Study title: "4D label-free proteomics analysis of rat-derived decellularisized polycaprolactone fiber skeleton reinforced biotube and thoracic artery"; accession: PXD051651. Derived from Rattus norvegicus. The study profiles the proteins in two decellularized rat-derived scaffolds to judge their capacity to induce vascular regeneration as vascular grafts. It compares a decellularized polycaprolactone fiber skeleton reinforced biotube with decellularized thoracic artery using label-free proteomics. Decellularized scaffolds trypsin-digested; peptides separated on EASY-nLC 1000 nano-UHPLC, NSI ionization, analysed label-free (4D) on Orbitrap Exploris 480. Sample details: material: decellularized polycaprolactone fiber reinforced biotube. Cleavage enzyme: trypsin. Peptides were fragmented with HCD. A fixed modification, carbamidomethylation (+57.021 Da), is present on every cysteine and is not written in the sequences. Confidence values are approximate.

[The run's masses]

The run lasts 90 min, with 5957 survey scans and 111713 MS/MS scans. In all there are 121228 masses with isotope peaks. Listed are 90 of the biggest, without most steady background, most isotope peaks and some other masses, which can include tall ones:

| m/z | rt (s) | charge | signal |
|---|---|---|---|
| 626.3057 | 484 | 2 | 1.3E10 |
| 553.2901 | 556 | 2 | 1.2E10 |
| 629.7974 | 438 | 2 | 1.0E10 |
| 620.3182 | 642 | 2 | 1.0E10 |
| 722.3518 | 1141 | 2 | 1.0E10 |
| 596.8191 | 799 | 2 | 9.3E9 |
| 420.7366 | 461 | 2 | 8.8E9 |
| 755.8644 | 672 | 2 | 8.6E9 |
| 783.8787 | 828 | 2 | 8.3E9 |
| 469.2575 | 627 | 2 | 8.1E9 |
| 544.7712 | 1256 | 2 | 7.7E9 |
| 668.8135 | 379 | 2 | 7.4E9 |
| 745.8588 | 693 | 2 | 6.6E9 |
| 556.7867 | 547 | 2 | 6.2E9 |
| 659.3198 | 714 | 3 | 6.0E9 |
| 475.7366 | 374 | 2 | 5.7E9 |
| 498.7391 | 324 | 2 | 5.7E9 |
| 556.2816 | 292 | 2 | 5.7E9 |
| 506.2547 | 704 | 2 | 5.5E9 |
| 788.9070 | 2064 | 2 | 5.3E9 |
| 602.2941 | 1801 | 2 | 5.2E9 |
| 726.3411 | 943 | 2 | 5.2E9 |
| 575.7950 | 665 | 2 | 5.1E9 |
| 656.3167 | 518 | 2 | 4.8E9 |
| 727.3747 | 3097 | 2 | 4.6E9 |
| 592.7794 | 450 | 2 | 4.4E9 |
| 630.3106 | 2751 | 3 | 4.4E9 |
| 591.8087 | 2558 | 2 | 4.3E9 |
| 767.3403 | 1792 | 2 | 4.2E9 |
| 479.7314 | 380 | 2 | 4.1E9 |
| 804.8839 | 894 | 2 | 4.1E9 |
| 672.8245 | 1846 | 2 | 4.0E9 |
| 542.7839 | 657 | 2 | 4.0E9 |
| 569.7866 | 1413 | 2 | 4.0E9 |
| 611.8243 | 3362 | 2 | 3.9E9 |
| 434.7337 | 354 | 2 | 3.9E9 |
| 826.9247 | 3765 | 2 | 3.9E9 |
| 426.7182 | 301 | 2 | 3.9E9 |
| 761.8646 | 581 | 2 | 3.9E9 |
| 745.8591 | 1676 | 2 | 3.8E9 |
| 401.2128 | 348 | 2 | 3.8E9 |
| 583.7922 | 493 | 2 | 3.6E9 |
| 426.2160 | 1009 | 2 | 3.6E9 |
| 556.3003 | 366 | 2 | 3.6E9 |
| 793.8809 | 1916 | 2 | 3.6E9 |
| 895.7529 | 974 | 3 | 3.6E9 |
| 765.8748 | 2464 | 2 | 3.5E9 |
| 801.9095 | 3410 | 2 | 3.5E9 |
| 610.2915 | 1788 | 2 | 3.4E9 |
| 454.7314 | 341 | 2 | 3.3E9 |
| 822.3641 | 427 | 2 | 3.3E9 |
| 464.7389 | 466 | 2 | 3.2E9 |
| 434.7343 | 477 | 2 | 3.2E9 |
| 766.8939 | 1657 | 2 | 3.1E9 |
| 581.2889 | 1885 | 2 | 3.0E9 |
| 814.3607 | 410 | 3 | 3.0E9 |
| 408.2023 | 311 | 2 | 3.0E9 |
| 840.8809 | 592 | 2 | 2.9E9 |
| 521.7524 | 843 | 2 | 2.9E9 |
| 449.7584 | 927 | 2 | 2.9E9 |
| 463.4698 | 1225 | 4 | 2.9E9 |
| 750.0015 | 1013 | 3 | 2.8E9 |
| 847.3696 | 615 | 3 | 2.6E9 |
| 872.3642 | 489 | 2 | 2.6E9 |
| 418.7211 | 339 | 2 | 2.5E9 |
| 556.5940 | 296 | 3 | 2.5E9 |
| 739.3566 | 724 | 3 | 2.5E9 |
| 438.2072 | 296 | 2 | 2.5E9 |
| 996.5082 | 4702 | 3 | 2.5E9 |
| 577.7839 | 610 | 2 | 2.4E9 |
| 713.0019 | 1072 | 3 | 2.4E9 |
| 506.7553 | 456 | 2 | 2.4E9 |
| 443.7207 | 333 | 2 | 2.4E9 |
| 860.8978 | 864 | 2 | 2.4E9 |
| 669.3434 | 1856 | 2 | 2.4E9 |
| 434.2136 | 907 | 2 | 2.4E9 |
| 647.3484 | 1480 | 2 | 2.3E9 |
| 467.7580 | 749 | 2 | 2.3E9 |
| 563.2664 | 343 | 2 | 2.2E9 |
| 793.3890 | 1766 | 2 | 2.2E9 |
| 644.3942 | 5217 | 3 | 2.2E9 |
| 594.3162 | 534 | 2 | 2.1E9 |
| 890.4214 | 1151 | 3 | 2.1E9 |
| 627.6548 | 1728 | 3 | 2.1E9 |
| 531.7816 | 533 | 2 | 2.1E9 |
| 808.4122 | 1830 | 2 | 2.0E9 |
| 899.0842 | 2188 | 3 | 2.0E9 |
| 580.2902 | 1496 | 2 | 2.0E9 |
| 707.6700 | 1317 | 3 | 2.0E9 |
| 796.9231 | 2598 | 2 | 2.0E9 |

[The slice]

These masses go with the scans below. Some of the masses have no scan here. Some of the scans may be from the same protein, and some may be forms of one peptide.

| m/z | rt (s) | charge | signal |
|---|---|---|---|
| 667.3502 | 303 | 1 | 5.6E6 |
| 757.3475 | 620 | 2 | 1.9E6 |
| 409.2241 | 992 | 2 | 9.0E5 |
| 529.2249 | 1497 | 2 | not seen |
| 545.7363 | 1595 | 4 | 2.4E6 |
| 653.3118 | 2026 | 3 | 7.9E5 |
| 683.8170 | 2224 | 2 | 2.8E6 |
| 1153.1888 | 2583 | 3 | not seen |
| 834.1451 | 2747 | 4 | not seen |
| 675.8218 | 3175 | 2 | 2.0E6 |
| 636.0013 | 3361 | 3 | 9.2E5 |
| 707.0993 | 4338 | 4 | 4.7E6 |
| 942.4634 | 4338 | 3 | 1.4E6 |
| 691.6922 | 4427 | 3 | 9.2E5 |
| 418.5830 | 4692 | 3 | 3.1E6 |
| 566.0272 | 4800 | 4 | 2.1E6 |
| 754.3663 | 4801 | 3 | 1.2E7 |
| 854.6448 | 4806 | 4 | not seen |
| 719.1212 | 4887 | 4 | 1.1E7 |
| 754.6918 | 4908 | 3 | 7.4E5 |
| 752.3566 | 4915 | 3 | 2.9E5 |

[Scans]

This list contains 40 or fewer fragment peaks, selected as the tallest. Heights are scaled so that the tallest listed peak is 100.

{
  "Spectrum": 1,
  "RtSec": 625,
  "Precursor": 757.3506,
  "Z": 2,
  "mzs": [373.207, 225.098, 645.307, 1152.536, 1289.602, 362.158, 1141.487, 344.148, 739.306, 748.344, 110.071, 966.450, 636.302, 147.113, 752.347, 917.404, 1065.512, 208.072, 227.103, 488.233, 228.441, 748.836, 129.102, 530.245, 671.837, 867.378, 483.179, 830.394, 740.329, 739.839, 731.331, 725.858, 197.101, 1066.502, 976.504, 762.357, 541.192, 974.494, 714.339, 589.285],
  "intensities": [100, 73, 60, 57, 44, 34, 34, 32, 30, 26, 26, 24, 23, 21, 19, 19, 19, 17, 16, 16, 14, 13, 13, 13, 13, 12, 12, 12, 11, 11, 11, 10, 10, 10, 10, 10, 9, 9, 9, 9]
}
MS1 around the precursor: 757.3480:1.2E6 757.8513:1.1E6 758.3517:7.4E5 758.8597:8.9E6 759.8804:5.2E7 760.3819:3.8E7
Call: SHHSVVDYTDPEK
How sure: 0.99
Other possibilities: none close
Source protein: Caveolin-2 (Cav2, Q2IBC5)
Marked peaks:
- 147.113: y1 +K
- 373.207: y3 +PE
- 488.233: y4 +D
- 589.285: y5 +T
- 752.347: y6 +Y
- 867.378: y7 +D
- 966.450: y8 +V
- 1065.512: y9 +V
- 1152.536: y10 +S
- 1289.602: y11 +H
- 645.307: y11²⁺
- 225.098: b2 +SH
- 362.158: b3 +H
- 762.357: b7
- 1141.487: b10 +YTD
- 129.102: y1-H2O
- 636.302: y11-H2O²⁺
- 344.148: b3-H2O
- 530.245: b5-H2O
- 197.101: a2
- 748.344: precursor-H2O²⁺
- 748.836: precursor-NH3²⁺
- 227.103: internal PE
- 110.071: H immonium

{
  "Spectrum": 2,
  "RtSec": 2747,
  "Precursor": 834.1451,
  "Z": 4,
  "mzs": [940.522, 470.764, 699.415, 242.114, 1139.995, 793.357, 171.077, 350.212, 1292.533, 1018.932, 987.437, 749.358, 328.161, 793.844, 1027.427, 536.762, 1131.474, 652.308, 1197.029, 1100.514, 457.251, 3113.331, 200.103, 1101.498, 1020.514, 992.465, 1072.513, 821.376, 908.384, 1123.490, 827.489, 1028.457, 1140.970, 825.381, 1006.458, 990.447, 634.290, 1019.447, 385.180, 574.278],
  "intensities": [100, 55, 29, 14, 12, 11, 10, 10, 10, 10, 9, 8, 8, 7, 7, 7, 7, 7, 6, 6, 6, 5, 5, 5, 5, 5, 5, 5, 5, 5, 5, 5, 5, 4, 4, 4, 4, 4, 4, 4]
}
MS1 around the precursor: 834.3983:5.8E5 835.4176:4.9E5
Call: unidentified

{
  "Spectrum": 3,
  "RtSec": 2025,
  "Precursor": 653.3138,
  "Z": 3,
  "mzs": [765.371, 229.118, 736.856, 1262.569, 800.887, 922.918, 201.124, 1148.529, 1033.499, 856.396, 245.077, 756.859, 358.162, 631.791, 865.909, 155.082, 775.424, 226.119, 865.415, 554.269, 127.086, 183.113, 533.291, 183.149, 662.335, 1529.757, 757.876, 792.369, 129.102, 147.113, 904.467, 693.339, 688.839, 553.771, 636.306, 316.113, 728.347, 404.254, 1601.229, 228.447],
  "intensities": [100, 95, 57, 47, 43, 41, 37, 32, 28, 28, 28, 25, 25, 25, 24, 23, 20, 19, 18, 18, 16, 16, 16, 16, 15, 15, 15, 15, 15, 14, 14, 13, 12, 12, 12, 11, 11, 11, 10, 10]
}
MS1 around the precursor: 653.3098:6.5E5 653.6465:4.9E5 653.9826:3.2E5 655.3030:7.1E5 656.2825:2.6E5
Call: IDEAGPLNDEELEEKEK
How sure: 0.99
Other possibilities: none close
Source protein: SWI/SNF related, matrix associated, actin dependent regulator of chromatin, subfamily a, member 5 (Smarca5, A0A8I5ZQQ5)
Marked peaks:
- 147.113: y1 +K
- 404.254: y3 +KE
- 533.291: y4 +E
- 662.335: y5 +E
- 775.424: y6 +L
- 904.467: y7 +E
- 1033.499: y8 +E
- 1148.529: y9 +D
- 1262.569: y10 +N
- 631.791: y10²⁺
- 736.856: y12²⁺ +PL
- 1529.757: y13 +G
- 765.371: y13²⁺
- 800.887: y14²⁺ +A
- 865.415: y15²⁺ +E
- 922.918: y16²⁺ +D
- 229.118: b2 +ID
- 358.162: b3 +E
- 129.102: y1-H2O
- 728.347: y12-NH3²⁺
- 756.859: y13-NH3²⁺
- 792.369: y14-NH3²⁺
- 856.396: y15-H2O²⁺
- 201.124: a2
- 127.086: internal GP-CO
- 155.082: internal GP
- 226.119: internal AGP
- 245.077: internal DE
- 316.113: internal DEA
- 865.909: y15²⁺ isotope

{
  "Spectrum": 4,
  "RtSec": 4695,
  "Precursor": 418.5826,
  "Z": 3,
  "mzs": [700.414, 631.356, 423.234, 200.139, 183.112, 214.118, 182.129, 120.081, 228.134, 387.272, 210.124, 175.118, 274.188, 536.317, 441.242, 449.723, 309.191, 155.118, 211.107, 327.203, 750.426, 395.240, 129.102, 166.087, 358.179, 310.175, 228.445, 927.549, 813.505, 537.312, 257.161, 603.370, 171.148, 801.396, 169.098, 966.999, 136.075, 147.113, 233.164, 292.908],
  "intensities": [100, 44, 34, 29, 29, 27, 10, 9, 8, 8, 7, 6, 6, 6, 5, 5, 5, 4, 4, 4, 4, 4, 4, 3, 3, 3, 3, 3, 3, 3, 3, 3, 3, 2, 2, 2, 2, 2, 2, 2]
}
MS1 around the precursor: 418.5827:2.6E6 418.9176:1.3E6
Call: QVVNIPS[-18.0106]FIVR
How sure: 0.85
Other possibilities: none close
Source protein: Small ribosomal subunit protein uS4 (Rps9, P29314)
Marked peaks:
- 175.118: y1 +R
- 274.188: y2 +V
- 387.272: y3 +I
- 603.370: y5 +S[-18.0106]F
- 700.414: y6 +P
- 813.505: y7 +I
- 927.549: y8 +N
- 228.134: b2 +QV
- 327.203: b3 +V
- 441.242: b4 +N
- 257.161: y2-NH3
- 210.124: b2-H2O
- 211.107: b2-NH3
- 309.191: b3-H2O
- 310.175: b3-NH3
- 423.234: b4-H2O
- 536.317: b5-H2O
- 537.312: b5-NH3
- 200.139: a2
- 214.118: internal VN
- 120.081: F immonium

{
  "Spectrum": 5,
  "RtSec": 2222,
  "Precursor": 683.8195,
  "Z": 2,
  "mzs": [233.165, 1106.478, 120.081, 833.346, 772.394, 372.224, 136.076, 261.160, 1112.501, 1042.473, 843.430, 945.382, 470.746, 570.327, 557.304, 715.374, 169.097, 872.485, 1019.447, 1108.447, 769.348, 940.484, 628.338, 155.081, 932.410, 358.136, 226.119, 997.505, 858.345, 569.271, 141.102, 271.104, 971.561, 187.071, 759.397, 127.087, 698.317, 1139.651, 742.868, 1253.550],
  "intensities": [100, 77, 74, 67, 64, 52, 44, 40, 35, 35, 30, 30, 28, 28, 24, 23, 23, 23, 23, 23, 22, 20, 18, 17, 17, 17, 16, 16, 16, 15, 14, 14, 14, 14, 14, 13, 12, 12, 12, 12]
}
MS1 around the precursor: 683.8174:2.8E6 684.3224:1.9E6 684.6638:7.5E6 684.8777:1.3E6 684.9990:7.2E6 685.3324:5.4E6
Call: IFSSVSM[+15.9949]QLSHD
How sure: 0.99
Other possibilities: none close
Source protein: Caveolin-2 (Cav2, Q2IBC5)
Marked peaks:
- 271.104: y2 +HD
- 358.136: y3 +S
- 833.346: y7
- 932.410: y8 +V
- 1019.447: y9 +S
- 1106.478: y10 +S
- 1253.550: y11 +F
- 261.160: b2 +IF
- 769.348: y7-CH4SO
- 233.165: a2
- 120.081: F immonium

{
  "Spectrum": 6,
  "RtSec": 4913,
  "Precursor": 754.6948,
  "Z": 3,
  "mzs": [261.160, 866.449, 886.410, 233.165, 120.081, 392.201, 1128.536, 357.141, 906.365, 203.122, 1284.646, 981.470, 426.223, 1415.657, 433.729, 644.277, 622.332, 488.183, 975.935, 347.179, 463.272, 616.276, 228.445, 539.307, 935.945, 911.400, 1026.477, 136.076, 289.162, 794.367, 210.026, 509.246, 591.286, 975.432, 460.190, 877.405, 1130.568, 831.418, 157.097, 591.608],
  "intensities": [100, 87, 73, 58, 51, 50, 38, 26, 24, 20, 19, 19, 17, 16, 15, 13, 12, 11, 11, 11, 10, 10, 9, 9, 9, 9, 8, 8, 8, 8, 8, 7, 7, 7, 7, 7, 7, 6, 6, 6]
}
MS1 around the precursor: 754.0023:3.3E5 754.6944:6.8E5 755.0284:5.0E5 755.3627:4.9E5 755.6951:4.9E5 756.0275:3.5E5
Call: FIMVPSGN[+0.9840]MGVFDPTEIHNR
How sure: 0.95
Other possibilities: none close
Source protein: Similar to Protein HSPC163 (Predicted), isoform CRA_b (RGD1559740_predicted, A6JGJ4)
Marked peaks:
- 289.162: y2 +NR
- 426.223: y3 +H
- 539.307: y4 +I
- 866.449: y7 +PTE
- 433.729: y7²⁺
- 981.470: y8 +D
- 1128.536: y9 +F
- 1284.646: y11 +GV
- 1415.657: y12 +M
- 794.367: y14²⁺ +GN[+0.9840]
- 886.410: y16²⁺ +PS
- 935.945: y17²⁺ +V
- 261.160: b2 +FI
- 392.201: b3 +M
- 877.405: y16-H2O²⁺
- 233.165: a2
- 157.097: internal GV
- 357.141: internal PSGN[+0.9840]
- 488.183: internal PSGN[+0.9840]M
- 120.081: F immonium

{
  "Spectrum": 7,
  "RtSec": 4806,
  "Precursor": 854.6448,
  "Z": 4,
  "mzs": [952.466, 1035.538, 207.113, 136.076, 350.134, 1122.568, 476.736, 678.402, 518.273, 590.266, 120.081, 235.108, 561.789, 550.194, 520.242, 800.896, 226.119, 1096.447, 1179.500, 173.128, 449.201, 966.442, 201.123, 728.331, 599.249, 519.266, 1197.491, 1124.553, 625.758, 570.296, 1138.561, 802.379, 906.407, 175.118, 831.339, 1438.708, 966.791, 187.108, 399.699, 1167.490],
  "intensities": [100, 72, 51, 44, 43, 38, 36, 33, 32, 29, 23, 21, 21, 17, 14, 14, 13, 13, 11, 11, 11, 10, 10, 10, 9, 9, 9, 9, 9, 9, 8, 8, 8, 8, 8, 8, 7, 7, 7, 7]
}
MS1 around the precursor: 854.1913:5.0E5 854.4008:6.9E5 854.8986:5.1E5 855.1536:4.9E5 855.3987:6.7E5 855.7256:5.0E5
Call: SFDVAPCDGHDSDLVTVYDSLSPMEPHAVVR
How sure: 0.90
Other possibilities: none close
Source protein: ST14 transmembrane serine protease matriptase (St14, A0A8I6ARC9)
Marked peaks:
- 175.118: y1 +R
- 678.402: y6
- 1035.538: y9 +PME
- 518.273: y9²⁺
- 1122.568: y10 +S
- 561.789: y10²⁺
- 800.896: y14²⁺
- 235.108: b2 +SF
- 350.134: b3 +D
- 449.201: b4 +V
- 520.242: b5 +A
- 207.113: a2
- 173.128: internal VT-CO
- 201.123: internal VT
- 120.081: F immonium
- 136.076: Y immonium

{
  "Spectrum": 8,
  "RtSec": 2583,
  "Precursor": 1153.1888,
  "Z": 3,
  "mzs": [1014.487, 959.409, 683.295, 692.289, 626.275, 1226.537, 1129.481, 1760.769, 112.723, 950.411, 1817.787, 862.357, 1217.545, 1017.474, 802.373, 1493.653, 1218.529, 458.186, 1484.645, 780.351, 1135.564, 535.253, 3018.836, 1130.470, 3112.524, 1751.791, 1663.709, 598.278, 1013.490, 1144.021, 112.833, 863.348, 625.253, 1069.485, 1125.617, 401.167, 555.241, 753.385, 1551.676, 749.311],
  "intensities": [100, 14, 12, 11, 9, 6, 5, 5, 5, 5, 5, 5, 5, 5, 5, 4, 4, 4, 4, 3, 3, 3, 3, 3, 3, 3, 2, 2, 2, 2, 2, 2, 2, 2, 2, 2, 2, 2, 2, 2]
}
Call: not identified

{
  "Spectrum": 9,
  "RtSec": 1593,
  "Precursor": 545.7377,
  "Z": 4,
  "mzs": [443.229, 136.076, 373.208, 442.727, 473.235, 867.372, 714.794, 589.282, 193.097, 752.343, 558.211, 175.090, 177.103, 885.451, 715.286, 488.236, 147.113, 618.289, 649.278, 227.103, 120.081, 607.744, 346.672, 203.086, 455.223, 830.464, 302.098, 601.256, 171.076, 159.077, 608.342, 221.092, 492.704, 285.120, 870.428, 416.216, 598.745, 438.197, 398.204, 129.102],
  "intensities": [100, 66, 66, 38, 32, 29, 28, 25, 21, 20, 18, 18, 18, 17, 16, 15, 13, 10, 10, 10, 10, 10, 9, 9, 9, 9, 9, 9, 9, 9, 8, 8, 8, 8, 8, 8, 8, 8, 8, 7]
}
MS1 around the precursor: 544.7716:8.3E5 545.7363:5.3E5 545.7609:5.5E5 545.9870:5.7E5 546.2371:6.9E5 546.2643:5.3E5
Relative to scan 1, this peptide measures about 666.24 Da heavier. Shared peaks include that scan's y1, y3, y4, y5, y6 and y7.
Call: MADDAYSHHSVVDYTDPEK
How sure: 0.99
Other possibilities: none close
Source protein: Caveolin-2 (Cav2, Q2IBC5)
Marked peaks:
- 147.113: y1 +K
- 373.208: y3 +PE
- 488.236: y4 +D
- 589.282: y5 +T
- 752.343: y6 +Y
- 867.372: y7 +D
- 203.086: b2 +MA
- 558.211: b10²⁺
- 607.744: b11²⁺ +V
- 714.794: b13²⁺ +VD
- 129.102: y1-H2O
- 598.745: b11-H2O²⁺
- 175.090: a2
- 227.103: internal PE
- 302.098: internal ADD
- 136.076: Y immonium

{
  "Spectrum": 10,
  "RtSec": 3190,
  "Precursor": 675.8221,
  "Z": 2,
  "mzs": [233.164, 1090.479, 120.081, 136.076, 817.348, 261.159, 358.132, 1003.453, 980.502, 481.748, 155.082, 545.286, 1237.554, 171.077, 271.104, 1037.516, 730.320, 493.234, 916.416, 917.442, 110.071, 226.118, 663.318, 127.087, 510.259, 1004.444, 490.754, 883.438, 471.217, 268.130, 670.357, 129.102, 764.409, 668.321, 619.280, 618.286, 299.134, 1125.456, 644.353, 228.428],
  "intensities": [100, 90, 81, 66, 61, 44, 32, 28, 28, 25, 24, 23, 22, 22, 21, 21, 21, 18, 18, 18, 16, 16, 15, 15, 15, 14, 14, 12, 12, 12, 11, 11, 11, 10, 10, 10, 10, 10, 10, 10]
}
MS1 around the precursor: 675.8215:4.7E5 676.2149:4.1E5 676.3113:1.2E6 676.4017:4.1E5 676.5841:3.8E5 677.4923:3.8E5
Against scan 5, the neutral mass is about 15.99 Da lighter. Shared peaks include that scan's b2, y2 and y3. Shifted by that mass: that scan's y7 to 817.348, y8 to 916.416, y9 to 1003.453, y10 to 1090.479, y11 to 1237.554.
Call: IFSSVSMQLSHD
How sure: 0.99
Other possibilities: none close
Source protein: Caveolin-2 (Cav2, Q2IBC5)
Marked peaks:
- 271.104: y2 +HD
- 358.132: y3 +S
- 471.217: y4 +L
- 730.320: y6 +MQ
- 817.348: y7 +S
- 916.416: y8 +V
- 1003.453: y9 +S
- 1090.479: y10 +S
- 1237.554: y11 +F
- 619.280: y11²⁺
- 261.159: b2 +IF
- 233.164: a2
- 110.071: H immonium
- 120.081: F immonium

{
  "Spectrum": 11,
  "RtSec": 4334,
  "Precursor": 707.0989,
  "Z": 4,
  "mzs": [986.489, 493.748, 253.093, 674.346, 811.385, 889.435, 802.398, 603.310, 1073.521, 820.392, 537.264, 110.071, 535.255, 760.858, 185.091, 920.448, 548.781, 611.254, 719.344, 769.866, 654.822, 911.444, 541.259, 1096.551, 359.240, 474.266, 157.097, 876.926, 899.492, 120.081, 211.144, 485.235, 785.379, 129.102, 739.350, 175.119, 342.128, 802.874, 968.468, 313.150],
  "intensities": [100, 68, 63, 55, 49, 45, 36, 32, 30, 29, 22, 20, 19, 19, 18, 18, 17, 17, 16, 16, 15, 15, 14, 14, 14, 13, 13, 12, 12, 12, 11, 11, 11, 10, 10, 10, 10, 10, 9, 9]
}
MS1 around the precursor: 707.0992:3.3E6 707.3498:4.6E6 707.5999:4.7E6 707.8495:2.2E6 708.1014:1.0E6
Call: HDPNFKPLFPDETTLSPSQAEDLAR
How sure: 0.99
Other possibilities: none close
Source protein: Sushi domain containing 2 (Susd2, A0A0G2K0Q8)
Marked peaks:
- 175.119: y1 +R
- 359.240: y3 +LA
- 474.266: y4 +D
- 603.310: y5 +E
- 674.346: y6 +A
- 802.398: y7 +Q
- 889.435: y8 +S
- 986.489: y9 +P
- 493.748: y9²⁺
- 1073.521: y10 +S
- 537.264: y10²⁺
- 253.093: b2 +HD
- 611.254: b5 +PNF
- 739.350: b6 +K
- 1096.551: b9 +PLF
- 548.781: b9²⁺
- 654.822: b11²⁺ +PD
- 719.344: b12²⁺ +E
- 769.866: b13²⁺ +T
- 820.392: b14²⁺ +T
- 876.926: b15²⁺ +L
- 920.448: b16²⁺ +S
- 785.379: y7-NH3
- 485.235: y9-NH3²⁺
- 760.858: b13-H2O²⁺
- 811.385: b14-H2O²⁺
- 911.444: b16-H2O²⁺
- 157.097: internal SP-CO
- 185.091: internal SP
- 211.144: internal PL
- 313.150: internal PSQ
- 342.128: internal PDE
- 110.071: H immonium
- 120.081: F immonium

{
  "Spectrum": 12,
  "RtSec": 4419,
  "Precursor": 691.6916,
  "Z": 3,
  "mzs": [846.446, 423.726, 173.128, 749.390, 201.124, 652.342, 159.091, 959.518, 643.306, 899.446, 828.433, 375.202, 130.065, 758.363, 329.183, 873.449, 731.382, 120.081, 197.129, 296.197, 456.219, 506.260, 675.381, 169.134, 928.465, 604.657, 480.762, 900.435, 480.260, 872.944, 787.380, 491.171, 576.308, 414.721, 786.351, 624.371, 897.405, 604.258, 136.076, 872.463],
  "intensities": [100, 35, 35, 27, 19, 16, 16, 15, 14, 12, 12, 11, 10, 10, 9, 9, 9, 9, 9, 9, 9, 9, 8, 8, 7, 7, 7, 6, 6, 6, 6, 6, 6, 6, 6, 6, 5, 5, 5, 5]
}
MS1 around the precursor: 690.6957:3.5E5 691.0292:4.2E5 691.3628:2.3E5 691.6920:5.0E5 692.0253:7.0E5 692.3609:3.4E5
Call: SLQPVVSCGWLPPPVN[+0.9840]GHK
How sure: 0.90
Other possibilities: none close
Source protein: Sushi domain containing 2 (Susd2, A0A0G2K0Q8)
Marked peaks:
- 456.219: y4
- 652.342: y6 +PV
- 749.390: y7 +P
- 375.202: y7²⁺
- 846.446: y8 +P
- 423.726: y8²⁺
- 959.518: y9 +L
- 480.260: y9²⁺
- 872.944: y16²⁺
- 201.124: b2 +SL
- 329.183: b3 +Q
- 624.371: b6 +PVV
- 928.465: b9 +SCG
- 173.128: a2
- 169.134: internal PV-CO
- 197.129: internal PV
- 296.197: internal PVV
- 491.171: internal SCGW
- 506.260: internal PPPVN[+0.9840]
- 159.091: W immonium
- 480.762: y9²⁺ isotope
- 873.449: y16²⁺ isotope

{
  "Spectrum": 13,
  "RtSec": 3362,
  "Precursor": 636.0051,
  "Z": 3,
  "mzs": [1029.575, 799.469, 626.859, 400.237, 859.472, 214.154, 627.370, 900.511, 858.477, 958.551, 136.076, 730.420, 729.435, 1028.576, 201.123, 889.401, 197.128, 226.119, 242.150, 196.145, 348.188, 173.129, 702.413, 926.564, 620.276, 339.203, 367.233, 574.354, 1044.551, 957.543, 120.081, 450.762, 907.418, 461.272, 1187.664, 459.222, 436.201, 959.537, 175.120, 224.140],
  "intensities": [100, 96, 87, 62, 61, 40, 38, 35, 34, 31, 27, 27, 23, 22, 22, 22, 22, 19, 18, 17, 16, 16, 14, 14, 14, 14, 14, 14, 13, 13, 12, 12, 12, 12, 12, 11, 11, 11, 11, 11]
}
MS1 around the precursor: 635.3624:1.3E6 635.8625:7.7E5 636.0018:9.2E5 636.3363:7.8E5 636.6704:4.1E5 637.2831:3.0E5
Call: LSGSNPYTSVTPQIINSK
How sure: 0.99
Other possibilities: none close
Source protein: Alpha-actinin-4 (Actn4, Q9QXQ0)
Marked peaks:
- 348.188: y3 +NSK
- 461.272: y4 +I
- 574.354: y5 +I
- 702.413: y6 +Q
- 799.469: y7 +P
- 400.237: y7²⁺
- 900.511: y8 +T
- 450.762: y8²⁺
- 1187.664: y11 +TSV
- 201.123: b2 +LS
- 459.222: b5 +GSN
- 907.418: b9
- 889.401: b9-H2O
- 173.129: a2
- 339.203: internal PQI
- 136.076: Y immonium

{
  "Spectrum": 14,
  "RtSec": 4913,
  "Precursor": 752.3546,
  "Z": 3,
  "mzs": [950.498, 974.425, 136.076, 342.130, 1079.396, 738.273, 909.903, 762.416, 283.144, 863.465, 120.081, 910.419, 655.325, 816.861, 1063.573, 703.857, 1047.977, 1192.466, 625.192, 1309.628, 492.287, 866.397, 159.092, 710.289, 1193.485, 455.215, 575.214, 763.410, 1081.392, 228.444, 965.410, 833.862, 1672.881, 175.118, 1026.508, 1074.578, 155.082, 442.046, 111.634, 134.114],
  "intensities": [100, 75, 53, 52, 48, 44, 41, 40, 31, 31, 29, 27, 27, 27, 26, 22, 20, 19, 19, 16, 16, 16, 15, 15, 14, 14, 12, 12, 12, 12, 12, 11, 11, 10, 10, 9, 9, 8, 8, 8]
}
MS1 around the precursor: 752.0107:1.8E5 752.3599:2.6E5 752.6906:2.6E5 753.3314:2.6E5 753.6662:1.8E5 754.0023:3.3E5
Call: YCGDELPEDIISTGNVMTLK
How sure: 0.45
Other possibilities: YCGDELPEDILSTGNVMTLK (0.45)
I/L variants: identical fragment masses.
Source protein: Tumor necrosis factor-inducible gene 6 protein (Tnfaip6, A0A9K3Y887)
Marked peaks for the leading candidate:
- 492.287: y4
- 762.416: y7 +GNV
- 863.465: y8 +T
- 950.498: y9 +S
- 1063.573: y10 +I
- 625.192: b5
- 738.273: b6 +L
- 1079.396: b9 +PED
- 1192.466: b10 +I
- 342.130: internal PED
- 455.215: internal DELP
- 655.325: internal PEDIIS
- 136.076: Y immonium

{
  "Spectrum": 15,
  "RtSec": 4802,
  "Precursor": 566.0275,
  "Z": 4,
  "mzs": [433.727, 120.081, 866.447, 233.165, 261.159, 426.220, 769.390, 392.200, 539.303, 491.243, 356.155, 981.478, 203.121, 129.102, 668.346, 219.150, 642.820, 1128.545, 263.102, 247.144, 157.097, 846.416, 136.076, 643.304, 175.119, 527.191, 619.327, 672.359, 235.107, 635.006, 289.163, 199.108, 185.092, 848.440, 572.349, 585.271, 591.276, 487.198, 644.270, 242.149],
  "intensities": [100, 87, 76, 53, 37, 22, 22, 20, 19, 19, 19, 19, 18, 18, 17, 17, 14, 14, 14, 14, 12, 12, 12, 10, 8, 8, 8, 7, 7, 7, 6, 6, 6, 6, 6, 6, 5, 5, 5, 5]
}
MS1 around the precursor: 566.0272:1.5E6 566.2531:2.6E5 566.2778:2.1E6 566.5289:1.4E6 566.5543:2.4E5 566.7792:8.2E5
Compared with scan 6, this peptide measures about 0.98 Da lighter. Recurring here: scan 6's b3, y2, y3, y4, y7, y7²⁺, y8 and y9.
Call: FIMVPSGNMGVFDPTEIHNR
How sure: 0.99
Other possibilities: none close
Source protein: Similar to Protein HSPC163 (Predicted), isoform CRA_b (RGD1559740_predicted, A6JGJ4)
Marked peaks:
- 175.119: y1 +R
- 289.163: y2 +N
- 426.220: y3 +H
- 539.303: y4 +I
- 668.346: y5 +E
- 769.390: y6 +T
- 866.447: y7 +P
- 433.727: y7²⁺
- 981.478: y8 +D
- 491.243: y8²⁺
- 1128.545: y9 +F
- 642.820: y11²⁺ +GV
- 261.159: b2 +FI
- 392.200: b3 +M
- 846.416: b8
- 848.440: y7-H2O
- 233.165: a2
- 129.102: internal GV-CO
- 157.097: internal GV
- 185.092: internal PS
- 199.108: internal PT
- 219.150: internal VF-CO
- 235.107: internal FD-CO
- 247.144: internal VF
- 263.102: internal FD
- 356.155: internal PSGN
- 487.198: internal PSGNM
- 120.081: F immonium

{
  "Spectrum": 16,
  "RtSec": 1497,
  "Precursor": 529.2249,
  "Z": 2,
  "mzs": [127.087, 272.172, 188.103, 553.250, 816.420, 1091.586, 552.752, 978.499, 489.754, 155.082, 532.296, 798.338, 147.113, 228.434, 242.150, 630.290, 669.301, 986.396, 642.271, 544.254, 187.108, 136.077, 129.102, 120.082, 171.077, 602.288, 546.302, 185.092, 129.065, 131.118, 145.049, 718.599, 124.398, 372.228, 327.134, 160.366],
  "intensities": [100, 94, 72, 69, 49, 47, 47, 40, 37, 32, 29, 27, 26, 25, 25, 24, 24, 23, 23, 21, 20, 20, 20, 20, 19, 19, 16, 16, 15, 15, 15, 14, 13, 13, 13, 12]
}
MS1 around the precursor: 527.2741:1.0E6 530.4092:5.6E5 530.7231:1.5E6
Call: none found

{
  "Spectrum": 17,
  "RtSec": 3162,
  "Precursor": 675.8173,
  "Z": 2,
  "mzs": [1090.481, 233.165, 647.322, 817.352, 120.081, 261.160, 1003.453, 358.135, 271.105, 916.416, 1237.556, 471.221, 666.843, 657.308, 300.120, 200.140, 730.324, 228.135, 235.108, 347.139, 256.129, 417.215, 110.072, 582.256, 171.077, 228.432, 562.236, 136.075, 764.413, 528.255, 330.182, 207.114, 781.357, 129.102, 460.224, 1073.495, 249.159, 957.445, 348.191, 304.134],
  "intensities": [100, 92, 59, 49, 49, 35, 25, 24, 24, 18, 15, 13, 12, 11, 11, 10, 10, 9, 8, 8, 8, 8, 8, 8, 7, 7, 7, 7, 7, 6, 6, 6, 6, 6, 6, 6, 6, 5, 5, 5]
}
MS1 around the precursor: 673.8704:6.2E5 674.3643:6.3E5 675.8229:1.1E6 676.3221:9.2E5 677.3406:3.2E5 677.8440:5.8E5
Same precursor as scan 10 and at about the same time. Shared peaks include that scan's y3, y4, y6, y7, y8, y9, y10 and y11.
Call: IFSSVSMQLSHD
How sure: 0.90
Other possibilities: none close
Source protein: Caveolin-2 (Cav2, Q2IBC5)
Marked peaks:
- 271.105: y2 +HD
- 358.135: y3 +S
- 471.221: y4 +L
- 730.324: y6 +MQ
- 817.352: y7 +S
- 916.416: y8 +V
- 1003.453: y9 +S
- 1090.481: y10 +S
- 1237.556: y11 +F
- 261.160: b2 +IF
- 348.191: b3 +S
- 582.256: y5-NH3
- 330.182: b3-H2O
- 417.215: b4-H2O
- 233.165: a2
- 207.114: internal FS-CO
- 235.108: internal FS
- 347.139: internal SMQ
- 460.224: internal SMQL
- 110.072: H immonium
- 120.081: F immonium

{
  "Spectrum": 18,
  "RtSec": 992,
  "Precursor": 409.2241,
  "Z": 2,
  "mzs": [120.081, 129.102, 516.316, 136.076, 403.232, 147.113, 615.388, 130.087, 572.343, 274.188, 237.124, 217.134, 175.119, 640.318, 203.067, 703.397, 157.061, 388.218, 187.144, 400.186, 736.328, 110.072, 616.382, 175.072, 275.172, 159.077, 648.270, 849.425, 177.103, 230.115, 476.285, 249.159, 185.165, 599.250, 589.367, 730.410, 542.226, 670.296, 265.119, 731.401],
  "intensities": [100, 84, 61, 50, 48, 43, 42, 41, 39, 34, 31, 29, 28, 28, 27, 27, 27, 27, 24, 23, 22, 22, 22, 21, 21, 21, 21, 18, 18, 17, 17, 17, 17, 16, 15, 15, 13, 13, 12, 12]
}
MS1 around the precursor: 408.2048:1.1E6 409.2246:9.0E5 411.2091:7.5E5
Call: SDVIEVR
How sure: 0.99
Other possibilities: none close
Source protein: Sushi domain containing 2 (Susd2, A0A0G2K0Q8)
Marked peaks:
- 175.119: y1 +R
- 274.188: y2 +V
- 403.232: y3 +E
- 516.316: y4 +I
- 615.388: y5 +V
- 730.410: y6 +D
- 203.067: b2 +SD
- 175.072: a2

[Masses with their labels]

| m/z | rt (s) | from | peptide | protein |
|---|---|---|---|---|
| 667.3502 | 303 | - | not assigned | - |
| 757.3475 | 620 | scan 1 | SHHSVVDYTDPEK | Cav2 |
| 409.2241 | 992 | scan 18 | SDVIEVR | Susd2 |
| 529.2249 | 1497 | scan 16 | not assigned | - |
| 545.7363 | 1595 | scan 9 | MADDAYSHHSVVDYTDPEK | Cav2 |
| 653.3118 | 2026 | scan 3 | IDEAGPLNDEELEEKEK | Smarca5 |
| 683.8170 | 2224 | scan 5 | IFSSVSM[+15.9949]QLSHD | Cav2 |
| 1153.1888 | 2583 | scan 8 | not assigned | - |
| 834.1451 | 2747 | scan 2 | not assigned | - |
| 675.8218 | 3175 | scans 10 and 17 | IFSSVSMQLSHD | Cav2 |
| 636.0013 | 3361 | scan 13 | LSGSNPYTSVTPQIINSK | Actn4 |
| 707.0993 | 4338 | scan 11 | HDPNFKPLFPDETTLSPSQAEDLAR | Susd2 |
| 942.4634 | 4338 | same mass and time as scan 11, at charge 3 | HDPNFKPLFPDETTLSPSQAEDLAR | Susd2 |
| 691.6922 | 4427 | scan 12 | SLQPVVSCGWLPPPVN[+0.9840]GHK | Susd2 |
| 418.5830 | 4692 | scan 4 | QVVNIPS[-18.0106]FIVR | Rps9 |
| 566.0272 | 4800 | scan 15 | FIMVPSGNMGVFDPTEIHNR | Similar to Protein HSPC163 (Predicted), isoform CRA_b (A6JGJ4) |
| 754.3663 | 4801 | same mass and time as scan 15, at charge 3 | FIMVPSGNMGVFDPTEIHNR | Similar to Protein HSPC163 (Predicted), isoform CRA_b (A6JGJ4) |
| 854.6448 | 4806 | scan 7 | SFDVAPCDGHDSDLVTVYDSLSPMEPHAVVR | St14 |
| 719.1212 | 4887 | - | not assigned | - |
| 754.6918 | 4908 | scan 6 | FIMVPSGN[+0.9840]MGVFDPTEIHNR | Similar to Protein HSPC163 (Predicted), isoform CRA_b (A6JGJ4) |
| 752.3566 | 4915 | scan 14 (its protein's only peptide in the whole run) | YCGDELPEDIISTGNVMTLK (I or L uncertain) | Tnfaip6 (rests on one peptide) |

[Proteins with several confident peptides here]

- Scans 1, 5, 9, 10 and 17: 3 peptides of Caveolin-2 (Cav2, Q2IBC5). These scans cover residues 14-32 and 151-162 of its 162 residues.
- Scans 11, 12 and 18: 3 peptides of Sushi domain containing 2 (Susd2, A0A0G2K0Q8). These scans cover residues 515-521, 659-683 and 720-738 of its 825 residues.